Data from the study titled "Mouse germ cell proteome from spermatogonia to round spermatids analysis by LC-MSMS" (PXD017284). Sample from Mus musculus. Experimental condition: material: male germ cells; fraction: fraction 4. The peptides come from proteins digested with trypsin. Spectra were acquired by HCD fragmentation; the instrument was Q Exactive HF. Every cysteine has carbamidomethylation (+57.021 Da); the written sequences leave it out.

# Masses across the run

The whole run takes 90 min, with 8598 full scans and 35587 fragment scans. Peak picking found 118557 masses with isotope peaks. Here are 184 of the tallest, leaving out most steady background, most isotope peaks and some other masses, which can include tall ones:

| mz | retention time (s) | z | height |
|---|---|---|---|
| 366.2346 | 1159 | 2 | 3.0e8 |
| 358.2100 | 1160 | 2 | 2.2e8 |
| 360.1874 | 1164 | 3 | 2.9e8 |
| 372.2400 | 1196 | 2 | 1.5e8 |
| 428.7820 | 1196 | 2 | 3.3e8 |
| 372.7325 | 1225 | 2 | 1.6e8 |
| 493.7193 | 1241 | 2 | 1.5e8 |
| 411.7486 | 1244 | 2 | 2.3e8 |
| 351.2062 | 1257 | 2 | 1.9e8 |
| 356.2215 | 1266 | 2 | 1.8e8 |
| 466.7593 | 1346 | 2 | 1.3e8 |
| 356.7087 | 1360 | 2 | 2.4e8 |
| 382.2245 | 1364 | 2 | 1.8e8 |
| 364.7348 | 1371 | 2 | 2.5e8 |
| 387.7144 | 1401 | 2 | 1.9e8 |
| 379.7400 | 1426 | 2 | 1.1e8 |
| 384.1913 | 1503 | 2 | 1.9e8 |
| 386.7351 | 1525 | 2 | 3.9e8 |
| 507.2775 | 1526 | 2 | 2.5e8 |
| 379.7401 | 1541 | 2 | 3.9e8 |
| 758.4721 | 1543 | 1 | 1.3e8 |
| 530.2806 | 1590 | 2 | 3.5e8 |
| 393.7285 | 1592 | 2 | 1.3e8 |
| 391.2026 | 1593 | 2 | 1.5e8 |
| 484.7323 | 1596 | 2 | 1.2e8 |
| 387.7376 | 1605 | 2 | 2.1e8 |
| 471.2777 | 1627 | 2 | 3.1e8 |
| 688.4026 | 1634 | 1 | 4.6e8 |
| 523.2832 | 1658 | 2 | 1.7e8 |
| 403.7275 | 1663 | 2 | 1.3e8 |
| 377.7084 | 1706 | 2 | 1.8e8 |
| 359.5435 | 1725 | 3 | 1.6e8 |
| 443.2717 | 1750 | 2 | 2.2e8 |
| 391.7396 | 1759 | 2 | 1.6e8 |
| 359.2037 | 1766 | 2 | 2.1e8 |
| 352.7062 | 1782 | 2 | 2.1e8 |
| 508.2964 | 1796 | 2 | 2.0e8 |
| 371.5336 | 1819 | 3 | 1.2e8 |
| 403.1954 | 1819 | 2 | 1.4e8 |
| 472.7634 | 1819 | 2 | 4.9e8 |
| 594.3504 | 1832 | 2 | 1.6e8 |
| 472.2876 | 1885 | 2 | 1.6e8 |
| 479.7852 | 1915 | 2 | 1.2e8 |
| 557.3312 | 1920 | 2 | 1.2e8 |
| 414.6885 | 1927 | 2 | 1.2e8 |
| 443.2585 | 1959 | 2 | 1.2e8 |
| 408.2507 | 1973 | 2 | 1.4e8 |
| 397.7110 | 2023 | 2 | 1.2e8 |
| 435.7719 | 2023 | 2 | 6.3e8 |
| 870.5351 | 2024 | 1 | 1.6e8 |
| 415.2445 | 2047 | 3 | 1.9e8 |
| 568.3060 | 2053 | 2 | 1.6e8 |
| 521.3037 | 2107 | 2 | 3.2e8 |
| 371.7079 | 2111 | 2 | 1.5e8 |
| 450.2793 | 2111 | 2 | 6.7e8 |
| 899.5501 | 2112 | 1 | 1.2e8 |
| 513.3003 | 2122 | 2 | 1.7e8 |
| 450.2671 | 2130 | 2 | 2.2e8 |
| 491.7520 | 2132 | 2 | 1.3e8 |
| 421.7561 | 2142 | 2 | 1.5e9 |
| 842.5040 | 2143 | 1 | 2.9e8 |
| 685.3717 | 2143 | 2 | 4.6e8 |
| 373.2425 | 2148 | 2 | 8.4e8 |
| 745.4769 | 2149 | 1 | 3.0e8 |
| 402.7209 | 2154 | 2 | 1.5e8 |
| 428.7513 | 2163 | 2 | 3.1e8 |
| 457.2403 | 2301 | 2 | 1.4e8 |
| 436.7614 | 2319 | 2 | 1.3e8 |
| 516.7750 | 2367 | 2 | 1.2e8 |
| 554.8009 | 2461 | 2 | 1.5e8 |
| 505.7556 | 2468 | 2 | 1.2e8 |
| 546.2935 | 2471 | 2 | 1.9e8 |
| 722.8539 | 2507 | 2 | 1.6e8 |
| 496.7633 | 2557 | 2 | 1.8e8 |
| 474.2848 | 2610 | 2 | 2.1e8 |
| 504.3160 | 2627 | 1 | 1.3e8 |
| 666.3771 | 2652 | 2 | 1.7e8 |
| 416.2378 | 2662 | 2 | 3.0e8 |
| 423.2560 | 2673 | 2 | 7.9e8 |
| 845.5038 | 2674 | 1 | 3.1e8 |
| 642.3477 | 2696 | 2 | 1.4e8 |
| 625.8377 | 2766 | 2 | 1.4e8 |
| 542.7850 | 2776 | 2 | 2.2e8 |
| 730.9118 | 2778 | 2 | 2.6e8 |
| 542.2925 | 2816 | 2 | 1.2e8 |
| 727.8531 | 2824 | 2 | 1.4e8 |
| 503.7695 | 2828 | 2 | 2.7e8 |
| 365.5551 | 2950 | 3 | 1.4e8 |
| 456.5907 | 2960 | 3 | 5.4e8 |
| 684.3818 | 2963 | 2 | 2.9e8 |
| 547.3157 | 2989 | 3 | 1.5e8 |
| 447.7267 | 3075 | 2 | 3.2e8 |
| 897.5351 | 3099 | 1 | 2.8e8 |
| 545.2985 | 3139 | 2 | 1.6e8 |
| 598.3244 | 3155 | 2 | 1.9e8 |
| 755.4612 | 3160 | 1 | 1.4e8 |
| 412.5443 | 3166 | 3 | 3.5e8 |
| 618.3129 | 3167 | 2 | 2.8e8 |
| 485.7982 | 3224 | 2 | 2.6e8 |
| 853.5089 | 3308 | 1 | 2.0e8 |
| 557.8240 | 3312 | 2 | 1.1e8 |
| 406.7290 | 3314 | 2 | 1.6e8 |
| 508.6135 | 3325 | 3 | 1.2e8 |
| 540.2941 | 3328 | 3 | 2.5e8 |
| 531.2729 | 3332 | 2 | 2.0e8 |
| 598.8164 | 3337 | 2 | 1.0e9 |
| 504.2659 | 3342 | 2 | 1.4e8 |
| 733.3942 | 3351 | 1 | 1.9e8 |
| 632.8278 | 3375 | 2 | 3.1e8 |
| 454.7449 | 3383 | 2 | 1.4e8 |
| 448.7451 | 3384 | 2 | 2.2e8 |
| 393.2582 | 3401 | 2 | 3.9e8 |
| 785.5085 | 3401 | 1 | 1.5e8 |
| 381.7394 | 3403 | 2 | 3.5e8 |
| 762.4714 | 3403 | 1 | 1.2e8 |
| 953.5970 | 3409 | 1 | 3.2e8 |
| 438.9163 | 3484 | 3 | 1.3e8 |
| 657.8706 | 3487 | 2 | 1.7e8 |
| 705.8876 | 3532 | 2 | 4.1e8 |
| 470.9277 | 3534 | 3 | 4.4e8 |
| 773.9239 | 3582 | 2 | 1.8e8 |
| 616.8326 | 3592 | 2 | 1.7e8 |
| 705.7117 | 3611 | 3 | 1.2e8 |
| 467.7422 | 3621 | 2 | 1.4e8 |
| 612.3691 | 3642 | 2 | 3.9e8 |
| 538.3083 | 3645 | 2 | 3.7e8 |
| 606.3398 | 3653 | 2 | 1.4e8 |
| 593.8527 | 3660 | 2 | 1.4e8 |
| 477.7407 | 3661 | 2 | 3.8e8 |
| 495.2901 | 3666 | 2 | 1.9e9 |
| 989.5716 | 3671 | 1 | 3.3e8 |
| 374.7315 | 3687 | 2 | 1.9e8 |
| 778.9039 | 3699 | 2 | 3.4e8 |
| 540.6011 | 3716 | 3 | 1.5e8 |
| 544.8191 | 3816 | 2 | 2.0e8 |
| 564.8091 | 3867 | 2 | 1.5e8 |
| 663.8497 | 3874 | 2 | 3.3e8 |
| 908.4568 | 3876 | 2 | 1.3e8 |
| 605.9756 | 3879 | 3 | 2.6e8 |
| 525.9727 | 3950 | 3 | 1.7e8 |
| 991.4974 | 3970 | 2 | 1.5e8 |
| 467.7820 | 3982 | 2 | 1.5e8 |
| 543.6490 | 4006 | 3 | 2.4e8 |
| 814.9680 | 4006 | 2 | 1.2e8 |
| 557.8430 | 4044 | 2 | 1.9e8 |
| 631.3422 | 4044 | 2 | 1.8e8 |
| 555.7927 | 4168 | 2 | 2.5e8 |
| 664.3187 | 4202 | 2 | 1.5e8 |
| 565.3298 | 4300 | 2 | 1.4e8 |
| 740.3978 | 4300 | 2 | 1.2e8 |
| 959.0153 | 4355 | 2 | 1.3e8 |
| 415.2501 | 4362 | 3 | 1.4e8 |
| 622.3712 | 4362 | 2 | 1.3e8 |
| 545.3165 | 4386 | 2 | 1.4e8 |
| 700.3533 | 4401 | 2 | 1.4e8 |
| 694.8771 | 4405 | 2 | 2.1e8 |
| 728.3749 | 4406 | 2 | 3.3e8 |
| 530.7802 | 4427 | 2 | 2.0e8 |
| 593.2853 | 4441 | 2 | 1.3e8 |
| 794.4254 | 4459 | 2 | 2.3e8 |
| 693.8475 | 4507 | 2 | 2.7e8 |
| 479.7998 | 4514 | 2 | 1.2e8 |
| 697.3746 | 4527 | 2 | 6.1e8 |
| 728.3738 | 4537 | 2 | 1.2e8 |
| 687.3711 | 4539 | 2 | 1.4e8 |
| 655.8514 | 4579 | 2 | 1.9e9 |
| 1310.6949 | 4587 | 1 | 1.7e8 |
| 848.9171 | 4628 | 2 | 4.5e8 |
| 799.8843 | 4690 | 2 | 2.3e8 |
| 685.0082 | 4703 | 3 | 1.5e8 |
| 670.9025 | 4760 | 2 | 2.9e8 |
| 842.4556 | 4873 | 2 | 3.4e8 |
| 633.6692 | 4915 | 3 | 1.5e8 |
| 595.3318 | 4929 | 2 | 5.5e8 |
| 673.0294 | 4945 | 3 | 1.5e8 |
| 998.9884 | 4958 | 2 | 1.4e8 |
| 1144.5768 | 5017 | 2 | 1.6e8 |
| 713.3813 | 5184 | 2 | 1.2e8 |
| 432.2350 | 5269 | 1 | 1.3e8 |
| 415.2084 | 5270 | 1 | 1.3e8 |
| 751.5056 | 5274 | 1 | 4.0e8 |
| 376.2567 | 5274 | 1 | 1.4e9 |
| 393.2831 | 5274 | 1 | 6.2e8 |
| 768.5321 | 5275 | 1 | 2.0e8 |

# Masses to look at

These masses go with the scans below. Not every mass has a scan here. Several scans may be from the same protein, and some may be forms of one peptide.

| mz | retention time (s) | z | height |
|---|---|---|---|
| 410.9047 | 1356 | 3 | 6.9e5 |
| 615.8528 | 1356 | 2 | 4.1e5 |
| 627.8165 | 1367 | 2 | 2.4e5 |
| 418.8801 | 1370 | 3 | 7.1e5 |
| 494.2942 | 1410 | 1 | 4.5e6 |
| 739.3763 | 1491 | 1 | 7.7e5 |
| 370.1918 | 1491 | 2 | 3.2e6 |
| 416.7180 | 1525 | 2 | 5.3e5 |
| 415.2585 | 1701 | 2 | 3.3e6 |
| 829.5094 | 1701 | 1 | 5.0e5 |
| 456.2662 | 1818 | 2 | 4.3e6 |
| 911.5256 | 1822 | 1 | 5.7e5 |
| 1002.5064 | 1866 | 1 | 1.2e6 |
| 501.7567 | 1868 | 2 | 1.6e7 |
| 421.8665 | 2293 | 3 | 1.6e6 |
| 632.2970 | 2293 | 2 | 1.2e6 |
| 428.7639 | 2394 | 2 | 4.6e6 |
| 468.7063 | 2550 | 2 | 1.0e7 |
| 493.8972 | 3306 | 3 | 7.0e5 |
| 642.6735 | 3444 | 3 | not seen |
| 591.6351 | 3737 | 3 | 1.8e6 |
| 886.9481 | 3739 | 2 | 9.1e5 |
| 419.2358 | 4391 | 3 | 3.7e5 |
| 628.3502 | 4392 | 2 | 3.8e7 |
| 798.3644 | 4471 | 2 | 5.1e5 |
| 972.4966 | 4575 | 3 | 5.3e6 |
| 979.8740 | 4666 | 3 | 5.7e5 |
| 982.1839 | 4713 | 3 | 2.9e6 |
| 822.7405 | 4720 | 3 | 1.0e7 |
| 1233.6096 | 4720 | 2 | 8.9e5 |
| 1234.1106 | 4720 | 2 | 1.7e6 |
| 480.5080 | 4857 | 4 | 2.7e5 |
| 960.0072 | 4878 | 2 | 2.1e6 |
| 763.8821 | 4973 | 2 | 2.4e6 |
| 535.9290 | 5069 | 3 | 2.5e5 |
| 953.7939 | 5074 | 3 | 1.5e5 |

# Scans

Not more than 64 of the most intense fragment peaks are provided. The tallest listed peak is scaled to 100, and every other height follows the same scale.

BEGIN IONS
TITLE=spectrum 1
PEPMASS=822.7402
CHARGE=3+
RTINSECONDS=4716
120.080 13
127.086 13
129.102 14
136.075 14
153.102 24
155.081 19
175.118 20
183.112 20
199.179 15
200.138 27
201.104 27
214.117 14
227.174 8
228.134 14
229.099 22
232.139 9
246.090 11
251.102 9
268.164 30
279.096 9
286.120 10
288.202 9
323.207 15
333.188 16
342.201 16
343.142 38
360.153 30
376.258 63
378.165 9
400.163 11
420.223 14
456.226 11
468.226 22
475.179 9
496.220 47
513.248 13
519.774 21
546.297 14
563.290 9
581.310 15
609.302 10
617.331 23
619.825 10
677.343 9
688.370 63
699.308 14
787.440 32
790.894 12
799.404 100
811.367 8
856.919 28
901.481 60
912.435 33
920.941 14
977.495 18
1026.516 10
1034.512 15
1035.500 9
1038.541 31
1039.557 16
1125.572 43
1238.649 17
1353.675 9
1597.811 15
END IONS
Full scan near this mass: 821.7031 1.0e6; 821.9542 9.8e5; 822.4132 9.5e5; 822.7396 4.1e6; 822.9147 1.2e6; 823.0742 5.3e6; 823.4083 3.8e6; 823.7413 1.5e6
Match: LGPMNLQDPFDLSHNVAANVTGR
Posterior probability: 99%
Also possible: none close
Source protein: Speckle targeted PIP5K1A-regulated poly(A) polymerase (Tut1, Q8R3F9)
Marked peaks: 799.404 y15^2; 688.370 y7; 901.481 y9; 496.220 b5-17; 1125.572 y11; 343.142 int(PMN); 912.435 y17-17^2; 787.440 y8; 1038.541 y10; 360.153 int(DPF); 268.164 b3; 856.919 y16^2; 201.104 int(PM-28); 200.138 int(NL-28); 153.102 b2-18; 617.331 y6; 229.099 int(PM); 519.774 y10^2; 175.118 y1; 155.081 int(GP); 977.495 y18^2; 1238.649 y12; 333.188 y3; 1597.811 y15; 1034.512 y19^2; 214.117 int(NV); 546.297 y5; 920.941 y17^2; 228.134 int(NL); 699.308 int(PMNLQD); 127.086 int(GP-28); 513.248 b5; 120.080 Imm-F; 790.894 y15-17^2; 246.090 int(MN); 456.226 int(PMNL); 400.163 int(GPMN); 286.120 int(GPM); 619.825 y12^2; 609.302 b6-17; 1353.675 y13; 475.179 int(DPFD); 677.343 y13^2; 563.290 y11^2; 232.139 y2

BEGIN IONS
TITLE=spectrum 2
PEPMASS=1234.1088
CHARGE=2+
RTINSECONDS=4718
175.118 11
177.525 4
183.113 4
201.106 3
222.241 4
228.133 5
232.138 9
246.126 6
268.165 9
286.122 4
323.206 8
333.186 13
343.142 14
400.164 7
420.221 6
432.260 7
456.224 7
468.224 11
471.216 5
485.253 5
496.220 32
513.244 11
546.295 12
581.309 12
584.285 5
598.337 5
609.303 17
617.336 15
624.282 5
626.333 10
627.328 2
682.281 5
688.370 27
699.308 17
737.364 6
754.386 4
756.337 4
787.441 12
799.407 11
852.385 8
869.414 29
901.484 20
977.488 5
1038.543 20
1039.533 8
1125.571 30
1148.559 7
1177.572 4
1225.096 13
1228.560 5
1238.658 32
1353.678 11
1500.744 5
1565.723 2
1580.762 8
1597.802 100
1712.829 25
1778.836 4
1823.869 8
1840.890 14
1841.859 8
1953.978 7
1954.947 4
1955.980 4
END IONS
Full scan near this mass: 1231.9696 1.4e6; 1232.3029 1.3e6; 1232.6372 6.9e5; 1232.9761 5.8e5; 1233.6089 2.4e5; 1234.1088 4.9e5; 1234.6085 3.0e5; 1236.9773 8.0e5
Match: LGPMNLQDPFDLSHNVAANVTGR via the M+1 peak
Posterior probability: 99%
Also possible: none close
Source protein: Speckle targeted PIP5K1A-regulated poly(A) polymerase (Tut1, Q8R3F9)
Marked peaks: 1597.802 y15; 1238.658 y12; 496.220 b5-17; 1125.571 y11; 869.414 b8; 688.370 y7; 1712.829 y16; 901.484 y9; 1038.543 y10; 609.303 b6-17; 699.308 int(PMNLQD); 617.336 y6; 343.142 int(PMN); 1840.890 y17; 333.186 y3; 1225.096 p-17^2; 787.441 y8; 546.295 y5; 799.407 y15^2; 1353.678 y13; 513.244 b5; 175.118 y1; 626.333 b6; 268.165 b3; 232.138 y2; 1823.869 y17-17; 852.385 b8-17; 1580.762 y15-17; 400.164 int(GPMN); 456.224 int(PMNL); 432.260 y4; 1953.978 y18; 1148.559 y21^2; 737.364 b7-17; 1228.560 b11; 485.253 a5; 1500.744 y14; 471.216 int(NLQD); 228.133 int(NL); 584.285 int(PMNLQ); 977.488 y18^2; 598.337 a6; 286.122 int(GPM); 754.386 b7; 1778.836 b16; 1565.723 b14

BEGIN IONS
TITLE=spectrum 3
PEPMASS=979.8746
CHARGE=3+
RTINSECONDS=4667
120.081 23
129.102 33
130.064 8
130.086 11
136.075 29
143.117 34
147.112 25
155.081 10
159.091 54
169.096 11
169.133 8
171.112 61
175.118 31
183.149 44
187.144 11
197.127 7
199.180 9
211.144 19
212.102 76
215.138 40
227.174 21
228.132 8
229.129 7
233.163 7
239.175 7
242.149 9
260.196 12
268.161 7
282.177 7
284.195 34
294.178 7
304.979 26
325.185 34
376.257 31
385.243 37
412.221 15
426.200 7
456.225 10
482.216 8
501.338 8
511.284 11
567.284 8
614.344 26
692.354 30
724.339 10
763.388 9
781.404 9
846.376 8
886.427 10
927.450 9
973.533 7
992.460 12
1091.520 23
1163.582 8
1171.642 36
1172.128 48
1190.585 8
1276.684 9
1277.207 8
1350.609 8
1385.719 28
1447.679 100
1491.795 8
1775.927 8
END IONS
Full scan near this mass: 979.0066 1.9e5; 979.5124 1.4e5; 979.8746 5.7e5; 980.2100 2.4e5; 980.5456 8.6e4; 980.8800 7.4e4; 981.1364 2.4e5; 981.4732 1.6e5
Match: AVLTPLPGNQGIGNLEEGPQHLTVLQLK via the M+1 peak
Posterior probability: 85%
Also possible: something else (15%)
Source protein: Kinesin-like protein KIF27 (Kif27, Q7M6Z4)
Marked peaks: 171.112 b2; 385.243 b4; 143.117 a2; 284.195 b3; 129.102 y1-18; 147.112 y1; 260.196 y2; 130.086 y1-17; 1276.684 y24^2; 501.338 y4; 567.284 int(PGNQGI); 1491.795 y13; 228.132 int(GIG); 973.533 y18^2

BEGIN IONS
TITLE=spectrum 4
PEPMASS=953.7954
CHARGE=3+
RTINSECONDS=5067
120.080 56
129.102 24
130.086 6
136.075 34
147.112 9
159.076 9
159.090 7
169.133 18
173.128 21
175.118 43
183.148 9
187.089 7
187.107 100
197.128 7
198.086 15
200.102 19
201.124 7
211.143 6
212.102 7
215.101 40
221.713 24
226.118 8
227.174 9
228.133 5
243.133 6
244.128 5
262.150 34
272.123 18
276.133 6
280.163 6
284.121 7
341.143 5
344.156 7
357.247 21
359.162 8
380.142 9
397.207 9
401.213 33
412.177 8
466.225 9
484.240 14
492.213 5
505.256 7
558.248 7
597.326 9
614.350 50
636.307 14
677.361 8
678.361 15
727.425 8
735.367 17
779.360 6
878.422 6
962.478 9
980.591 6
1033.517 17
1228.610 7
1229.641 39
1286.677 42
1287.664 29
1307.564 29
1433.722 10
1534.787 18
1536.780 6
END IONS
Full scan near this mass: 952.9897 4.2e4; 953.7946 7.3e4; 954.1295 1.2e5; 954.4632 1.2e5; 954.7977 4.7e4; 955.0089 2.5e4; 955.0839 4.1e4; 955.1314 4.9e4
Match: DVGSAQLSEYFQTFGPVANIVMDKDK
Posterior probability: 99%
Also possible: none close
Source protein: Speckle targeted PIP5K1A-regulated poly(A) polymerase (Tut1, Q8R3F9)
Marked peaks: 187.107 a2; 120.080 Imm-F; 1286.677 y12; 215.101 b2; 1229.641 y11; 136.075 Imm-Y; 401.213 int(FGPV); 1307.564 b12-18; 129.102 y1-18; 173.128 int(LS-28); 200.102 int(AQ); 1534.787 y14; 272.123 b3; 169.133 int(PV-28); 1033.517 y9; 735.367 y6; 636.307 y5; 1433.722 y13; 147.112 y1; 380.142 int(SEY); 962.478 y8; 159.076 int(SA); 359.162 b4; 412.177 b5-18; 201.124 int(LS); 558.248 b6; 505.256 y4; 197.128 int(PV); 344.156 int(GSAQ); 276.133 int(FQ); 130.086 y1-17; 341.143 b4-18; 244.128 a3; 228.133 int(NI)

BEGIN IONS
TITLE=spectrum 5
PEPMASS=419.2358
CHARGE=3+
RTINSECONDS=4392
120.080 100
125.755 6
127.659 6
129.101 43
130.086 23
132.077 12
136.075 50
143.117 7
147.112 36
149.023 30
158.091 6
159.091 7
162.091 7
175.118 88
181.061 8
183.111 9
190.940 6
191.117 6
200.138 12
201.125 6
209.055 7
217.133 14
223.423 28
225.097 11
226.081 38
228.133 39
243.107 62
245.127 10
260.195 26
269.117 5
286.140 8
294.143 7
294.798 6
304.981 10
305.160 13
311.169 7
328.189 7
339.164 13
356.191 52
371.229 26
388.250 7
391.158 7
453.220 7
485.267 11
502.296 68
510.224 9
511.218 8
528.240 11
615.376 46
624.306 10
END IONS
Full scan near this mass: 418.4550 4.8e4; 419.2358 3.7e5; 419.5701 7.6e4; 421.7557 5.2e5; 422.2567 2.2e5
Match: QNLDGLLNQLK
Posterior probability: 99%
Also possible: none close
Source protein: Cytoplasmic dynein 1 heavy chain 1 (Dync1h1, Q9JHU4)
Marked peaks: 502.296 y4; 243.107 b2; 356.191 b3; 615.376 y5; 129.101 y1-18; 228.133 int(NL); 226.081 b2-17; 147.112 y1; 260.195 y2; 371.229 y3-17; 130.086 y1-17; 339.164 b3-17; 200.138 int(NL-28); 485.267 y4-17; 528.240 b5; 225.097 b2-18; 510.224 b5-18; 286.140 int(LDG); 388.250 y3

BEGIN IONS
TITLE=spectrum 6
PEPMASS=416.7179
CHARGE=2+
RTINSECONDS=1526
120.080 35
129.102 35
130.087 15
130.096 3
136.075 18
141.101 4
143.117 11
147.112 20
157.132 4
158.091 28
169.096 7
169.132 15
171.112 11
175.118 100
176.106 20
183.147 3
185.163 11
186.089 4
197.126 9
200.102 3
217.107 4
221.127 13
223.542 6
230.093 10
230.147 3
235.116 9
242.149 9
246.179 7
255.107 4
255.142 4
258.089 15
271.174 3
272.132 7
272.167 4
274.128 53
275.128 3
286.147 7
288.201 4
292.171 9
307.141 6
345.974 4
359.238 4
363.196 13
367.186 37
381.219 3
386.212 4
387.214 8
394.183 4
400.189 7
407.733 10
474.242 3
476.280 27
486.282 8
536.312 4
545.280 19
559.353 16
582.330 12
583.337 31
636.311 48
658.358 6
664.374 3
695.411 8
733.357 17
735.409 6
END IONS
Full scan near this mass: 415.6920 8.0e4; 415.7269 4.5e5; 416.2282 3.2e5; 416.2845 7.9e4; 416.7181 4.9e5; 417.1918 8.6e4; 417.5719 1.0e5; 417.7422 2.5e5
Match: VPCLSTR
Posterior probability: 99%
Also possible: none close
Source protein: Sacsin (Sacs, Q9JLC8)
Marked peaks: 175.118 y1; 636.311 y5; 367.186 y6^2; 158.091 y1-17; 476.280 y4; 733.357 y6; 169.132 a2; 363.196 y3; 197.126 b2

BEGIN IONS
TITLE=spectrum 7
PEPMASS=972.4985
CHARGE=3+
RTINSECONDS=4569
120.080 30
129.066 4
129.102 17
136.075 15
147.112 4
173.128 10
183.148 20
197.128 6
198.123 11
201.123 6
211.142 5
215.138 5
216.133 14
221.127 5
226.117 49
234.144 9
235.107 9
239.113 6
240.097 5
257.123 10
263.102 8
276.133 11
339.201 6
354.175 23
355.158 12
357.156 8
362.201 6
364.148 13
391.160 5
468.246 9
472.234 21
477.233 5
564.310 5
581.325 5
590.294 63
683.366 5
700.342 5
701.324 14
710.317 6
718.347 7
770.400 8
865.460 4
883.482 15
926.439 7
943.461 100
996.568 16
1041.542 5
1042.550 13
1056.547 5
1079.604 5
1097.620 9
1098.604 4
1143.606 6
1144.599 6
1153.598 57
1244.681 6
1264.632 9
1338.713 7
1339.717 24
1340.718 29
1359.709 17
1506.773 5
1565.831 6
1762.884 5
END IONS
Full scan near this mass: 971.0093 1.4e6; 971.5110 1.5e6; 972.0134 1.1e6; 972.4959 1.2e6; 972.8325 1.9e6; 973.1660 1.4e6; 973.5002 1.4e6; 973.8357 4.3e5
Match: SLSKPQEILTFDFQQPIPQQPMQSK
Posterior probability: 99%
Also possible: none close
Source protein: Protein arginine N-methyltransferase 7 (Prmt7, Q922X9)
Marked peaks: 943.461 y8; 590.294 y5; 1153.598 y10; 226.117 int(PQ); 120.080 Imm-F; 354.175 int(QQP); 472.234 y8^2; 183.148 int(PI-28); 1359.709 b12; 129.102 y1-18; 996.568 b9; 883.482 b8; 216.133 y2-18; 701.324 y6-17; 364.148 int(TFD); 355.158 int(PQE); 198.123 int(PQ-28); 276.133 int(FQ); 257.123 int(QQ); 173.128 a2; 235.107 int(FD-28); 1097.620 b10; 1264.632 y11-17; 234.144 y2; 468.246 int(PQEI); 263.102 int(FD); 357.156 int(QPM); 770.400 b7; 718.347 y6; 926.439 y8-17; 201.123 b2; 1244.681 b11; 362.201 y3; 197.128 int(LT-18); 339.201 int(QPI); 1079.604 b10-18; 581.325 int(PQEIL); 1056.547 y9; 700.342 y6-18; 211.142 int(PI); 1506.773 b13; 1762.884 b15; 215.138 int(LT); 391.160 int(DFQ); 564.310 int(PIPQQ); 477.233 int(LTFD); 147.112 y1

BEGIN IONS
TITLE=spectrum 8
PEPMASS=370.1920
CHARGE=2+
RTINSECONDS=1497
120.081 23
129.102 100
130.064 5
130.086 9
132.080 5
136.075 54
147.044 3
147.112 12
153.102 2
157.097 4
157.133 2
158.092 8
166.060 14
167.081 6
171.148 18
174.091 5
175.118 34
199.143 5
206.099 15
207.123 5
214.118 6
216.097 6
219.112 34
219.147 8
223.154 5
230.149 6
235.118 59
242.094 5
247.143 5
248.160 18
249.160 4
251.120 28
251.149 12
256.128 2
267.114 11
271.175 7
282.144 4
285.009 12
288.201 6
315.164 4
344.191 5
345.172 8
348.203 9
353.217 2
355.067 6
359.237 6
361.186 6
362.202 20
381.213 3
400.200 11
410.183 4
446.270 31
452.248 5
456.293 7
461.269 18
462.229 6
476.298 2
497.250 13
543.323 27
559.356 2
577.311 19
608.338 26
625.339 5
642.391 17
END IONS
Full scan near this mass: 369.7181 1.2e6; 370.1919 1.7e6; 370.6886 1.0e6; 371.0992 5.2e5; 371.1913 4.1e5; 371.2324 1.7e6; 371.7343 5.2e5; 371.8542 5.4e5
Match: MFAAATK
Posterior probability: 90%
Also possible: none close
Source protein: Pejvakin (Pjvk, Q0ZLH2)
Marked peaks: 129.102 y1-18; 251.120 a2; 608.338 y6; 120.081 Imm-F; 248.160 y2; 461.269 y5; 147.112 y1; 130.086 y1-17; 361.186 p-18^2; 230.149 y2-18

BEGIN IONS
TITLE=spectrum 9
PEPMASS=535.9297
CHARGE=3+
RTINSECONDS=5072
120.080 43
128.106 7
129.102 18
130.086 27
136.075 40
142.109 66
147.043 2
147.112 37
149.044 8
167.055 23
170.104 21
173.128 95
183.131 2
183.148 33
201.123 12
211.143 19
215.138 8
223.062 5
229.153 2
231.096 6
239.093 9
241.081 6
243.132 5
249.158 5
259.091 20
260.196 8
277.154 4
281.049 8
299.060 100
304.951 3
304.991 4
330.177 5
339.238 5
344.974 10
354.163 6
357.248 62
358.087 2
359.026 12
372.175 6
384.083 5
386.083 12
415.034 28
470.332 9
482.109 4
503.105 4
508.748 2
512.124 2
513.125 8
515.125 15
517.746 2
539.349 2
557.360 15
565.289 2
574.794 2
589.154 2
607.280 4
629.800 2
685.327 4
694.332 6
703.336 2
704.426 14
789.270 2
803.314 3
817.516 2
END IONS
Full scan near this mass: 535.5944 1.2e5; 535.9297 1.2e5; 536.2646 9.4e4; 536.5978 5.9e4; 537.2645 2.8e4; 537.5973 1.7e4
Match: unknown

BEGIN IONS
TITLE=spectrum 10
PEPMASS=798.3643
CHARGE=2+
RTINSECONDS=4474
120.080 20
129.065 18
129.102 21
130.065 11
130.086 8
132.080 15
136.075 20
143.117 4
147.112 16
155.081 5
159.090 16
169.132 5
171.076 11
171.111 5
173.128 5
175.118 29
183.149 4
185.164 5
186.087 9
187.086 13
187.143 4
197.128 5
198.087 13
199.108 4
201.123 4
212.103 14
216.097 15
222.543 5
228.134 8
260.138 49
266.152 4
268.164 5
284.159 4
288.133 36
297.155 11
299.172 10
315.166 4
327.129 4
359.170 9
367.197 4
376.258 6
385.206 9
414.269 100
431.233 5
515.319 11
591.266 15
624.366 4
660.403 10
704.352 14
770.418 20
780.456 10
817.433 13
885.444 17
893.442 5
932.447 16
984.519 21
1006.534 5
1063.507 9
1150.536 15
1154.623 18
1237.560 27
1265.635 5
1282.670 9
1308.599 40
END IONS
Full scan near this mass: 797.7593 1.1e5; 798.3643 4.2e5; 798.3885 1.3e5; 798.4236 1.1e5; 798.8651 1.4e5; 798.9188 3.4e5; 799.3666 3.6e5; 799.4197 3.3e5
Match: TWASSMDLLCAANR
Posterior probability: 99%
Also possible: none close
Source protein: Tyrosine-protein phosphatase non-receptor type 13 (Ptpn13, Q64512)
Marked peaks: 260.138 a2; 1308.599 y12; 288.133 b2; 175.118 y1; 1237.560 y11; 932.447 y8; 159.090 Imm-W; 1150.536 y10; 591.266 y5; 704.352 y6; 817.433 y7; 1063.507 y9; 359.170 b3; 431.233 y4

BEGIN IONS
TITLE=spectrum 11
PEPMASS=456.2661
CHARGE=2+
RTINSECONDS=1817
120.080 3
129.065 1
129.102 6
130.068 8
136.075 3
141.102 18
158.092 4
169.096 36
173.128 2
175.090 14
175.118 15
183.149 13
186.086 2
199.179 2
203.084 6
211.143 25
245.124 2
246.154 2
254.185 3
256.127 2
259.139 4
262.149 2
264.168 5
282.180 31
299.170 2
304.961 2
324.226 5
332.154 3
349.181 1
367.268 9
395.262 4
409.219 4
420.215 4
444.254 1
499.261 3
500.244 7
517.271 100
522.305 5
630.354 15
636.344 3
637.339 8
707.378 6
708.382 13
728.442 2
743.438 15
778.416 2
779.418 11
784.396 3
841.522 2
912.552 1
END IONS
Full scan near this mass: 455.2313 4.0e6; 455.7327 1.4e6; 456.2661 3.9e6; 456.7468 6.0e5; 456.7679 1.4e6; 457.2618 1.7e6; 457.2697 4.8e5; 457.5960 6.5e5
Match: APLIPASSR
Posterior probability: 99%
Also possible: none close
Source protein: Coiled-coil and C2 domain-containing protein 1A (Cc2d1a, Q8K1A6)
Marked peaks: 517.271 y5; 169.096 b2; 282.180 b3; 211.143 int(PL); 141.102 a2; 743.438 y7; 175.118 y1; 630.354 y6; 183.149 int(PL-28); 367.268 a4; 500.244 y5-17; 324.226 int(PLI); 264.168 b3-18; 395.262 b4; 158.092 y1-17; 420.215 y4; 259.139 y5^2; 499.261 y5-18; 254.185 a3; 332.154 y3-17; 256.127 int(PAS); 262.149 y2; 245.124 y2-17; 349.181 y3

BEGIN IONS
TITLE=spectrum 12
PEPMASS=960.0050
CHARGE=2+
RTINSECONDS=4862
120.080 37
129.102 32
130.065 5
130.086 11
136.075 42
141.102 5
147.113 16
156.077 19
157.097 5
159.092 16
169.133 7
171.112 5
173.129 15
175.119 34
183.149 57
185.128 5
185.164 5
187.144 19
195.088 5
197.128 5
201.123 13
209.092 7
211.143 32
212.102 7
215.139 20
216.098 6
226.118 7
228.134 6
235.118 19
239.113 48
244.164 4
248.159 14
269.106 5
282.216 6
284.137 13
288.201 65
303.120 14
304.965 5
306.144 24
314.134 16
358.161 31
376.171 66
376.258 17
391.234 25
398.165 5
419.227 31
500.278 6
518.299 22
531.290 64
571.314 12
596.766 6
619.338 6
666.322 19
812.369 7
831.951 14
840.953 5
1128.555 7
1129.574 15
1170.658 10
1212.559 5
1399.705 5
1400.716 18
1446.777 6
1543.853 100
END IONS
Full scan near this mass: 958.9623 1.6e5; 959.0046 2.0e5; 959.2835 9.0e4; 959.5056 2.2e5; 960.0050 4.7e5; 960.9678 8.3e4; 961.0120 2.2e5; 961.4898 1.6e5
Match: THHPYLLEMLLAPDIR
Posterior probability: 99%
Also possible: none close
Source protein: FMR1-interacting protein NUFIP1 (Nufip1, Q9QXX8)
Marked peaks: 1543.853 y13; 376.171 b3; 288.201 y2; 239.113 b2; 136.075 Imm-Y; 175.119 y1; 358.161 b3-18; 831.951 y14-18^2; 571.314 y5; 1170.658 y10; 500.278 y4; 1446.777 y12; 840.953 y14^2

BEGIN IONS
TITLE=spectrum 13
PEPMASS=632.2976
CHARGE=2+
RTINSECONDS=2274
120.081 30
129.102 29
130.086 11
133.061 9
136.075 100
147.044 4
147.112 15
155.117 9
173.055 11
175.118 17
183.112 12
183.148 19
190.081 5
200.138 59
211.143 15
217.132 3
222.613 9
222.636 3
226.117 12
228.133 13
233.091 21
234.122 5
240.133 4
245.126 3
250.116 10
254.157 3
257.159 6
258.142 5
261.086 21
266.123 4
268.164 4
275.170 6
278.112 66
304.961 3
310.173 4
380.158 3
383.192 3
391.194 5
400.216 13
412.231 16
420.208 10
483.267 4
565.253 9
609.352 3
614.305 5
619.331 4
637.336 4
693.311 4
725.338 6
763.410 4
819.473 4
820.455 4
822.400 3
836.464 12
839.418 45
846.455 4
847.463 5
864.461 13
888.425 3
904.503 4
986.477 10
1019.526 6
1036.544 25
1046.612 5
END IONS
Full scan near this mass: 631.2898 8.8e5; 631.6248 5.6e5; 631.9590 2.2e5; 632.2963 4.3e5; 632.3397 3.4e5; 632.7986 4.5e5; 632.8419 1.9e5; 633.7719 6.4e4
Match: YNFPQMAHQK
Posterior probability: 99%
Also possible: none close
Source protein: Ribonuclease 3 (Drosha, Q5HZJ0)
Marked peaks: 136.075 Imm-Y; 278.112 b2; 839.418 y7; 120.081 Imm-F; 129.102 y1-18; 261.086 b2-17; 412.231 y3; 147.112 y1; 226.117 int(PQ); 130.086 y1-17; 986.477 y8; 420.208 y7^2; 250.116 a2; 565.253 int(PQMAH); 725.338 y6-17; 257.159 y2-18; 275.170 y2; 614.305 y5; 258.142 y2-17; 693.311 int(PQMAHQ); 266.123 int(HQ); 483.267 y4; 245.126 int(FP); 822.400 y7-17; 217.132 int(FP-28)

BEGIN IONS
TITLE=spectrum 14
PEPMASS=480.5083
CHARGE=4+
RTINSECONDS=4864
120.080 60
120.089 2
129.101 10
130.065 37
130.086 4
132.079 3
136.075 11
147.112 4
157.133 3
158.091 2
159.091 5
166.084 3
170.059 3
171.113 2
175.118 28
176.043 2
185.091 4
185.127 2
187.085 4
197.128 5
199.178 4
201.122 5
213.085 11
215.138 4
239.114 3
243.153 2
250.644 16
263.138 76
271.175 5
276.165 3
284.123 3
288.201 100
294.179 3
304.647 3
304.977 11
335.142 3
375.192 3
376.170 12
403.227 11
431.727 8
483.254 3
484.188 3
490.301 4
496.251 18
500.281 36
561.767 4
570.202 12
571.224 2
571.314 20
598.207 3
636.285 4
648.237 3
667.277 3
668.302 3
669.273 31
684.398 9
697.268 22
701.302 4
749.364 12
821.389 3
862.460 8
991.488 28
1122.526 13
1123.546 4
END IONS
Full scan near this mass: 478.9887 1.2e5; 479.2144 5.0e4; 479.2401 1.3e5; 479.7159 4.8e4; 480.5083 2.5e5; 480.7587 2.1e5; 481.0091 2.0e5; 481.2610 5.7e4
Same neutral mass as scan 12, in a different charge state and at about the same time. Recurring here: scan 12's b2, b3, y1, y2, y4 and y5.
Match: THHPYLLEMLLAPDIR
Posterior probability: 99%
Also possible: none close
Source protein: FMR1-interacting protein NUFIP1 (Nufip1, Q9QXX8)
Marked peaks: 288.201 y2; 500.281 y4; 175.118 y1; 991.488 b8; 571.314 y5; 496.251 b8^2; 250.644 y4^2; 1122.526 b9; 376.170 b3; 749.364 b6; 403.227 y3; 213.085 int(PD); 136.075 Imm-Y; 684.398 y6; 862.460 b7; 431.727 b7^2; 271.175 y2-17; 561.767 b9^2; 636.285 b5; 185.091 int(PD-28); 483.254 y4-17; 284.123 int(APD); 239.114 b2; 375.192 b6^2; 157.133 int(LA-28); 158.091 y1-17; 185.127 int(LA)

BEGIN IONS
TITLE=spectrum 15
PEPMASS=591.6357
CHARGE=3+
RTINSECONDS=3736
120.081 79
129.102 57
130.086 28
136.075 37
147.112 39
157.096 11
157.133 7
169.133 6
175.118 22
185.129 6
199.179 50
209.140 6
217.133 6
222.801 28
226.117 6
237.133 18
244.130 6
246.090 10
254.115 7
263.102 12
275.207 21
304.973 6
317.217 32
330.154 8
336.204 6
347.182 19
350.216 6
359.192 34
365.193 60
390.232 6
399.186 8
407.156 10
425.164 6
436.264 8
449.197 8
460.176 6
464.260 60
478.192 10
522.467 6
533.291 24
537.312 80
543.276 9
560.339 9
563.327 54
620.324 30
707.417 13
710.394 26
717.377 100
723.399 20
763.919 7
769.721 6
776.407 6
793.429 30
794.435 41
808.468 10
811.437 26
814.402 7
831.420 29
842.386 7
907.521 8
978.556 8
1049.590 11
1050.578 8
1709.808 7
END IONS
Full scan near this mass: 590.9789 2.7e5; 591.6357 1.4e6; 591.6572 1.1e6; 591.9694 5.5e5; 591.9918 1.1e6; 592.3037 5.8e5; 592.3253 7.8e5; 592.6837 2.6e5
Match: NLHVVFTMNPSSEGLK
Posterior probability: 99%
Also possible: none close
Source protein: Cytoplasmic dynein 1 heavy chain 1 (Dync1h1, Q9JHU4)
Marked peaks: 717.377 y7; 120.081 Imm-F; 464.260 b4; 365.193 b3; 129.102 y1-18; 563.327 b5; 147.112 y1; 359.192 y7^2; 317.217 y3; 793.429 b7-18; 620.324 y6; 831.420 y8; 130.086 y1-17; 710.394 b6; 811.437 b7; 533.291 y5; 347.182 b3-18; 237.133 int(HV); 246.090 int(MN); 436.264 a4; 814.402 y8-17; 336.204 int(HVV); 350.216 int(LHV); 209.140 int(HV-28)

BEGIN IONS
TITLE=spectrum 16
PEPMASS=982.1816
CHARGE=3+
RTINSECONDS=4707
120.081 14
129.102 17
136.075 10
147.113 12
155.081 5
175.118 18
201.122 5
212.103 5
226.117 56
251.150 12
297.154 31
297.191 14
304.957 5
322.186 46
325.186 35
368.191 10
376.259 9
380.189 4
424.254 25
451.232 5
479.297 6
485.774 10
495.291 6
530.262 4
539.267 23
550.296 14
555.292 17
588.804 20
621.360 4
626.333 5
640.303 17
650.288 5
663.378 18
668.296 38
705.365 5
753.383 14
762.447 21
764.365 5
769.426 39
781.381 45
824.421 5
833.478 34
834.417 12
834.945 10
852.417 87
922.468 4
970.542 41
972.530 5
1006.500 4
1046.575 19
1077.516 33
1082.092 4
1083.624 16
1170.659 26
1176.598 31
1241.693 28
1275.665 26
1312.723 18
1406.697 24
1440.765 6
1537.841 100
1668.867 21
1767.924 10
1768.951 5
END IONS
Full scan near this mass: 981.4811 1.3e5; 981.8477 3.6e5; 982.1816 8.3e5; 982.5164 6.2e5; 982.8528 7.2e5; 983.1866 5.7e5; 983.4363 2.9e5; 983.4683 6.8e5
Match: TSVDQHLAPGAVVMPQAASLHAVIVEFR via the M+1 peak
Posterior probability: 98%
Also possible: none close
Source protein: Protein arginine N-methyltransferase 7 (Prmt7, Q922X9)
Marked peaks: 1537.841 y14; 852.417 b8; 226.117 y3^2; 322.186 y2; 781.381 b7; 970.542 y8; 769.426 y14^2; 668.296 b6; 325.186 int(PGAV); 833.478 y7; 297.154 int(PQA); 1176.598 b12; 1241.693 y11; 1170.659 y10; 1275.665 b13; 424.254 int(PGAVV); 1406.697 b14; 539.267 b11^2; 762.447 y6; 1668.867 y15; 588.804 b12^2; 1046.575 y20^2; 1312.723 y12; 663.378 y5; 175.118 y1; 555.292 int(PGAVVM); 640.303 a6; 1083.624 y9; 120.081 Imm-F; 753.383 a7; 550.296 y4; 251.150 int(HL); 834.945 y15^2; 485.774 y8^2; 368.191 int(PQAA); 451.232 y3; 650.288 b6-18; 824.421 a8; 155.081 int(PG); 201.122 int(SL); 1082.092 y21^2; 1006.500 b10; 530.262 b11-18^2

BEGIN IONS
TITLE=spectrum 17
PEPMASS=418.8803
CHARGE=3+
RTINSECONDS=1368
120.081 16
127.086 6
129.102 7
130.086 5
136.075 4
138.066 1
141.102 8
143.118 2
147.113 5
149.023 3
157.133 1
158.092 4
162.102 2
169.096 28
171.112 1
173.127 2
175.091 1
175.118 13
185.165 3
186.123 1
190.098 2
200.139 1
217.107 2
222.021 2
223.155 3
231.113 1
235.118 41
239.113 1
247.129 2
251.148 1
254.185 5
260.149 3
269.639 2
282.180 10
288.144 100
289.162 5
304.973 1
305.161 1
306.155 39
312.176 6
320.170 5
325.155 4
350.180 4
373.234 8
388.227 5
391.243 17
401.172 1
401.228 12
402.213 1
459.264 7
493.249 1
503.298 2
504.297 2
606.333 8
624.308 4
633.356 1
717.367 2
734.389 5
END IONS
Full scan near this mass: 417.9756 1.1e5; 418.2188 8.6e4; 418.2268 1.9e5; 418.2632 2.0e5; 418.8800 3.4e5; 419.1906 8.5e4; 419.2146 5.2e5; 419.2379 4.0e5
Match: PANTHQFAVGGR
Posterior probability: 99%
Also possible: none close
Source protein: DDB1- and CUL4-associated factor 8 (Dcaf8, Q8N7N5)
Marked peaks: 169.096 b2; 120.081 Imm-F; 175.118 y1; 141.102 a2; 606.333 y6; 459.264 y5; 734.389 y7; 289.162 y3; 388.227 y4; 325.155 b6^2; 158.092 y1-17; 717.367 y7-17

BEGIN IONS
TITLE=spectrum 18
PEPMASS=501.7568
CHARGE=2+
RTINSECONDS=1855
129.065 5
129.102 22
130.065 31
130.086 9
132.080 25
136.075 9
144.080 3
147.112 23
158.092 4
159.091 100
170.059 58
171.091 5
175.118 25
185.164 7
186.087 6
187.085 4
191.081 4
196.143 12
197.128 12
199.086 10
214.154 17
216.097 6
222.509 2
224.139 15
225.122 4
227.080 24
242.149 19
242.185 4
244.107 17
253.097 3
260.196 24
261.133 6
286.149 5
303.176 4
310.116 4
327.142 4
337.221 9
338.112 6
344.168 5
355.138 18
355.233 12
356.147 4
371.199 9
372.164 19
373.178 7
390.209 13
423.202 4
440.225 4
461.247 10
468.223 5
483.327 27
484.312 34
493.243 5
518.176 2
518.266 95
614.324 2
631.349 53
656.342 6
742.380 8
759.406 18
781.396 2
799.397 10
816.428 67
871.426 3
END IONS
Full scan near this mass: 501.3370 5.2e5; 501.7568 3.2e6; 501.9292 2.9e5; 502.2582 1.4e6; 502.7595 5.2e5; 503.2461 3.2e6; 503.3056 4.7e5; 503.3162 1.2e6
Match: WGQLGASQR
Posterior probability: 99%
Also possible: none close
Source protein: Sentrin-specific protease 3 (Senp3, Q9EP97)
Marked peaks: 159.091 Imm-W; 518.266 y5; 816.428 y8; 631.349 y6; 175.118 y1; 242.149 int(QL); 372.164 b3; 759.406 y7; 355.138 b3-17; 244.107 b2; 214.154 int(QL-28); 390.209 y3; 461.247 y4; 799.397 y8-17; 371.199 y7-18^2; 742.380 y7-17; 373.178 y3-17; 186.087 int(GQ); 216.097 int(SQ); 129.065 int(GA); 344.168 a3; 286.149 y2-17; 493.243 p-17^2; 468.223 b4-17; 158.092 y1-17; 303.176 y2; 614.324 y6-17

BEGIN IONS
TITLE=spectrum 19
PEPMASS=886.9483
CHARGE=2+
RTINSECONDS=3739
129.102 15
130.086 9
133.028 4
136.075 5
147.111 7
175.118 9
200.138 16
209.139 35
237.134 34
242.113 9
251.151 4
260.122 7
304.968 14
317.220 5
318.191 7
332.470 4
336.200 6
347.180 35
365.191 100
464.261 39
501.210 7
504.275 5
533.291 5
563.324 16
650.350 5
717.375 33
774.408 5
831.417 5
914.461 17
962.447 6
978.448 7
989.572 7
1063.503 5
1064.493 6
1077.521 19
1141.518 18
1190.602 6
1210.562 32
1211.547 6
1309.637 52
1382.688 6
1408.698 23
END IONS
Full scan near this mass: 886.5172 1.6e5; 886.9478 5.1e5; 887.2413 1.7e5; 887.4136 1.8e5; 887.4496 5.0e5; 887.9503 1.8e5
The same neutral mass as scan 15, at another charge and at about the same time. Shared peaks include that scan's b3, b4, b5, y1, y3, y5, y7 and y8.
Match: NLHVVFTMNPSSEGLK
Posterior probability: 99%
Also possible: none close
Source protein: Cytoplasmic dynein 1 heavy chain 1 (Dync1h1, Q9JHU4)
Marked peaks: 365.191 b3; 1309.637 y12; 464.261 b4; 347.180 b3-18; 209.139 int(HV-28); 237.134 int(HV); 717.375 y7; 1210.562 y11; 1408.698 y13; 200.138 a2; 563.324 b5; 129.102 y1-18; 130.086 y1-17; 147.111 y1; 962.447 y9; 336.200 int(HVV); 1063.503 y10; 831.417 y8; 533.291 y5; 317.220 y3; 251.151 int(LH)

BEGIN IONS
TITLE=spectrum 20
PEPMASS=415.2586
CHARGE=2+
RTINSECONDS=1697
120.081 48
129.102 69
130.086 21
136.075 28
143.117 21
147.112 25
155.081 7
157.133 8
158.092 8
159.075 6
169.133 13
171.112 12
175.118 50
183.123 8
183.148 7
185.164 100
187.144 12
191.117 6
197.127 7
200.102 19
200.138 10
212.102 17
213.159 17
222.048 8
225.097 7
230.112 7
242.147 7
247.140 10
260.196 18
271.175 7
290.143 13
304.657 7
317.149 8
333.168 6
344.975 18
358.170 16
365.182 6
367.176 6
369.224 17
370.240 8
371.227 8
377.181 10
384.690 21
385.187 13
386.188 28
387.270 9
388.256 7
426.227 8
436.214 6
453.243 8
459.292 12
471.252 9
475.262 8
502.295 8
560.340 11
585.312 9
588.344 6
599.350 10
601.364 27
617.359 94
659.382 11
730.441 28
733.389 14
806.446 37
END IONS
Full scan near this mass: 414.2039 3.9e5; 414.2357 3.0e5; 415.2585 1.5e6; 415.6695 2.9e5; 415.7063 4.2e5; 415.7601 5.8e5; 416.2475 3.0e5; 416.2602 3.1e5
Match: VLGTAQLK
Posterior probability: 99%
Also possible: none close
Source protein: Coiled-coil and C2 domain-containing protein 1A (Cc2d1a, Q8K1A6)
Marked peaks: 185.164 a2; 617.359 y6; 129.102 y1-18; 730.441 y7; 147.112 y1; 130.086 y1-17; 260.196 y2; 212.102 int(GTA-18); 213.159 b2; 358.170 int(GTAQ); 459.292 y4; 560.340 y5; 599.350 y6-18; 371.227 b4; 388.256 y3; 230.112 int(GTA)

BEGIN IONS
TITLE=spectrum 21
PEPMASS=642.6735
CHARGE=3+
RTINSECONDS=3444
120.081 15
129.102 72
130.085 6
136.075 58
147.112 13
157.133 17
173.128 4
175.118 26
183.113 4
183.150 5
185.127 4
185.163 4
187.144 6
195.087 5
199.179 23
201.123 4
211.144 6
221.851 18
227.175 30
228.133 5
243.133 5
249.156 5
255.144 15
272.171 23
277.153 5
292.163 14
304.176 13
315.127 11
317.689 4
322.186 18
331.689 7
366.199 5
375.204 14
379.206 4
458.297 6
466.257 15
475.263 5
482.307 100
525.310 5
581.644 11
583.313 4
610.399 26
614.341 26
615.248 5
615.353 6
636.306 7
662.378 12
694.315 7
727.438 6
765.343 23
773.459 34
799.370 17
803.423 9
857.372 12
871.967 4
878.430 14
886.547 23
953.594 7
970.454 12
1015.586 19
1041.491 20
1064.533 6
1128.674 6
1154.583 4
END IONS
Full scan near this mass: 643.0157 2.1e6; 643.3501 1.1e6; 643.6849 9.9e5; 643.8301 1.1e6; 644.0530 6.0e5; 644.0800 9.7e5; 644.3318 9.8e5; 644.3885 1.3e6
Match: SARPLHSLSVLAFDQER
Posterior probability: 99%
Also possible: none close
Source protein: Coiled-coil and C2 domain-containing protein 1A (Cc2d1a, Q8K1A6)
Marked peaks: 175.118 y1; 765.343 y6; 466.257 b9-18^2; 120.081 Imm-F; 878.430 y7; 375.204 b7^2; 662.378 b6; 803.423 b15-17^2; 331.689 b6^2; 694.315 y5; 1064.533 y9; 525.310 b5; 475.263 b9^2; 366.199 b7-18^2
Another precursor seems to contribute: ALHGEQYLELYKPLPR (3+, m/z 643.02): 185.127 b2; 272.171 y2; 322.186 b3; 379.206 b4; 482.307 y4; 610.399 y5; 636.306 b6; 773.459 y6; 799.370 b7; 886.547 y7; 1015.586 y8; 1041.491 b9; 1128.674 y9; 1154.583 b10

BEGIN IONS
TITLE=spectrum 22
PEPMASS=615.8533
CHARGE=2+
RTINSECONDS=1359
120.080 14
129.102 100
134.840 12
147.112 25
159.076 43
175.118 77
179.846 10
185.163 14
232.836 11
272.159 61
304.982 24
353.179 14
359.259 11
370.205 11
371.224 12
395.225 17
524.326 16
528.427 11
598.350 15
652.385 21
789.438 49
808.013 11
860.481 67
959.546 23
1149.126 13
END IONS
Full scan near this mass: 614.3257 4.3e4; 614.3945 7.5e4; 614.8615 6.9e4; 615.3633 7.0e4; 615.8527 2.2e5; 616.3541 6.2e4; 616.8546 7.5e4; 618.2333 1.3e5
Match: SALVAHQVIHR
Posterior probability: 99%
Also possible: none close
Source protein: Zinc finger protein 334 (Zfp334, A2A4U6)
Marked peaks: 175.118 y1; 860.481 y7; 272.159 b3; 789.438 y6; 159.076 b2; 959.546 y8; 652.385 y5; 395.225 y6^2; 524.326 y4; 371.224 b4

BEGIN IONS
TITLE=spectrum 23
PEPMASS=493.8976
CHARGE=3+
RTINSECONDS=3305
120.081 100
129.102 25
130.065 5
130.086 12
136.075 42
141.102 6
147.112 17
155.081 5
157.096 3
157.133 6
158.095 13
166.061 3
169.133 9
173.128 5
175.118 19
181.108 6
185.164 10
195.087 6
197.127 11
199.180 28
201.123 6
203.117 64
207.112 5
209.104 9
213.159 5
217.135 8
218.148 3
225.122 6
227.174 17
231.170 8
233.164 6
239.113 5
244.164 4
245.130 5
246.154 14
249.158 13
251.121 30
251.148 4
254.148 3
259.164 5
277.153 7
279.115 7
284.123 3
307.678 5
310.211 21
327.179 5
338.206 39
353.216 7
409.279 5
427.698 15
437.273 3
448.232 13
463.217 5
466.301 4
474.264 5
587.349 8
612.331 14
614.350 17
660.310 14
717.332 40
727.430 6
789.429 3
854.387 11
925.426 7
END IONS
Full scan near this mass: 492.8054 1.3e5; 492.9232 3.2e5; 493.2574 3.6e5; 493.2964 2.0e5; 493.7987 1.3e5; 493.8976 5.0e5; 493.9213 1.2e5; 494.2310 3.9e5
Match: FMLYAHGPDLCR
Posterior probability: 99%
Also possible: none close
Source protein: Ribonuclease 3 (Drosha, Q5HZJ0)
Marked peaks: 120.081 Imm-F; 136.075 Imm-Y; 717.332 y6; 251.121 a2; 175.118 y1; 427.698 y7^2; 660.310 y5; 448.232 y3; 854.387 y7; 925.426 y8; 279.115 b2; 463.217 y8^2

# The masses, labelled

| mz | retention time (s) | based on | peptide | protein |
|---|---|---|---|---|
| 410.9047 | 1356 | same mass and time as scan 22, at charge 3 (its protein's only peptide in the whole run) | SALVAHQVIHR | Zfp334 (rests on one peptide) |
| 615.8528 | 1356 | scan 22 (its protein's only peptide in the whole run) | SALVAHQVIHR | Zfp334 (rests on one peptide) |
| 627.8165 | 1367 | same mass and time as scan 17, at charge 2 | PANTHQFAVGGR | Dcaf8 |
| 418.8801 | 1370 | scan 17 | PANTHQFAVGGR | Dcaf8 |
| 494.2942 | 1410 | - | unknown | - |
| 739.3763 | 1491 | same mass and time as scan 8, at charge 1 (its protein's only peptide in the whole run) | MFAAATK | Pjvk (rests on one peptide) |
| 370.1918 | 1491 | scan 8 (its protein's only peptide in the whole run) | MFAAATK | Pjvk (rests on one peptide) |
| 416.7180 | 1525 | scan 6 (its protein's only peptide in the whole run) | VPCLSTR | Sacs (rests on one peptide) |
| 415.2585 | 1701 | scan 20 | VLGTAQLK | Cc2d1a |
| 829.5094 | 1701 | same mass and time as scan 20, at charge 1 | VLGTAQLK | Cc2d1a |
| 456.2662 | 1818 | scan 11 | APLIPASSR | Cc2d1a |
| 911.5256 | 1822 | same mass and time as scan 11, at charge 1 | APLIPASSR | Cc2d1a |
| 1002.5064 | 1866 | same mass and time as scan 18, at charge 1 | WGQLGASQR | Senp3 |
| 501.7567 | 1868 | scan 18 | WGQLGASQR | Senp3 |
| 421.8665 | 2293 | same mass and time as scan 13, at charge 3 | YNFPQMAHQK | Drosha |
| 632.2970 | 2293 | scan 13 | YNFPQMAHQK | Drosha |
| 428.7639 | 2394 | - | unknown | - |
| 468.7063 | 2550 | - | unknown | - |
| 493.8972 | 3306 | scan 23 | FMLYAHGPDLCR | Drosha |
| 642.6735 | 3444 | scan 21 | SARPLHSLSVLAFDQER | Cc2d1a |
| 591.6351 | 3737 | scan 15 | NLHVVFTMNPSSEGLK | Dync1h1 |
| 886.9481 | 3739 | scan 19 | NLHVVFTMNPSSEGLK | Dync1h1 |
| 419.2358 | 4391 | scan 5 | QNLDGLLNQLK | Dync1h1 |
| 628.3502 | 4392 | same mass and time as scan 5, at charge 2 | QNLDGLLNQLK | Dync1h1 |
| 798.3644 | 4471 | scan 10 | TWASSMDLLCAANR | Ptpn13 |
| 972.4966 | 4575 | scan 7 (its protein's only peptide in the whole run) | SLSKPQEILTFDFQQPIPQQPMQSK | Prmt7 (rests on one peptide) |
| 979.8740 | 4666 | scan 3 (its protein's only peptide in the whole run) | AVLTPLPGNQGIGNLEEGPQHLTVLQLK via the M+1 peak | Kif27 (rests on one peptide) |
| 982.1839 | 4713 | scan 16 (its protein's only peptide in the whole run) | TSVDQHLAPGAVVMPQAASLHAVIVEFR via the M+1 peak | Prmt7 (rests on one peptide) |
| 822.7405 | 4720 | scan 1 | LGPMNLQDPFDLSHNVAANVTGR | Tut1 |
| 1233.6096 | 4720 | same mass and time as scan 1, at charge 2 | LGPMNLQDPFDLSHNVAANVTGR | Tut1 |
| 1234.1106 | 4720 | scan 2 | LGPMNLQDPFDLSHNVAANVTGR via the M+1 peak | Tut1 |
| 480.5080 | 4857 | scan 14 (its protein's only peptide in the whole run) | THHPYLLEMLLAPDIR | Nufip1 (rests on one peptide) |
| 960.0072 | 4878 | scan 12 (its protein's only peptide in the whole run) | THHPYLLEMLLAPDIR | Nufip1 (rests on one peptide) |
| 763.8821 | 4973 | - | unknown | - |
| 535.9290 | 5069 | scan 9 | unknown | - |
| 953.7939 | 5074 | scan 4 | DVGSAQLSEYFQTFGPVANIVMDKDK | Tut1 |

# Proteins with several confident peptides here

- Scans 1, 2 and 4: 2 peptides of Speckle targeted PIP5K1A-regulated poly(A) polymerase (Tut1, Q8R3F9). These scans cover residues 66-91 and 539-561 of its 869 residues.
- Scans 5, 15 and 19: 2 peptides of Cytoplasmic dynein 1 heavy chain 1 (Dync1h1, Q9JHU4). These scans cover residues 1359-1369 and 3059-3074 of its 4644 residues.
- Scans 7 and 16: 2 peptides of Protein arginine N-methyltransferase 7 (Prmt7, Q922X9). These scans cover residues 498-525 and 573-597 of its 692 residues.
- Scans 11, 20 and 21: 3 peptides of Coiled-coil and C2 domain-containing protein 1A (Cc2d1a, Q8K1A6). These scans cover residues 743-750, 819-827 and 833-849 of its 943 residues.
- Scans 13 and 23: 2 peptides of Ribonuclease 3 (Drosha, Q5HZJ0). These scans cover residues 1020-1031 and 1331-1340 of its 1373 residues.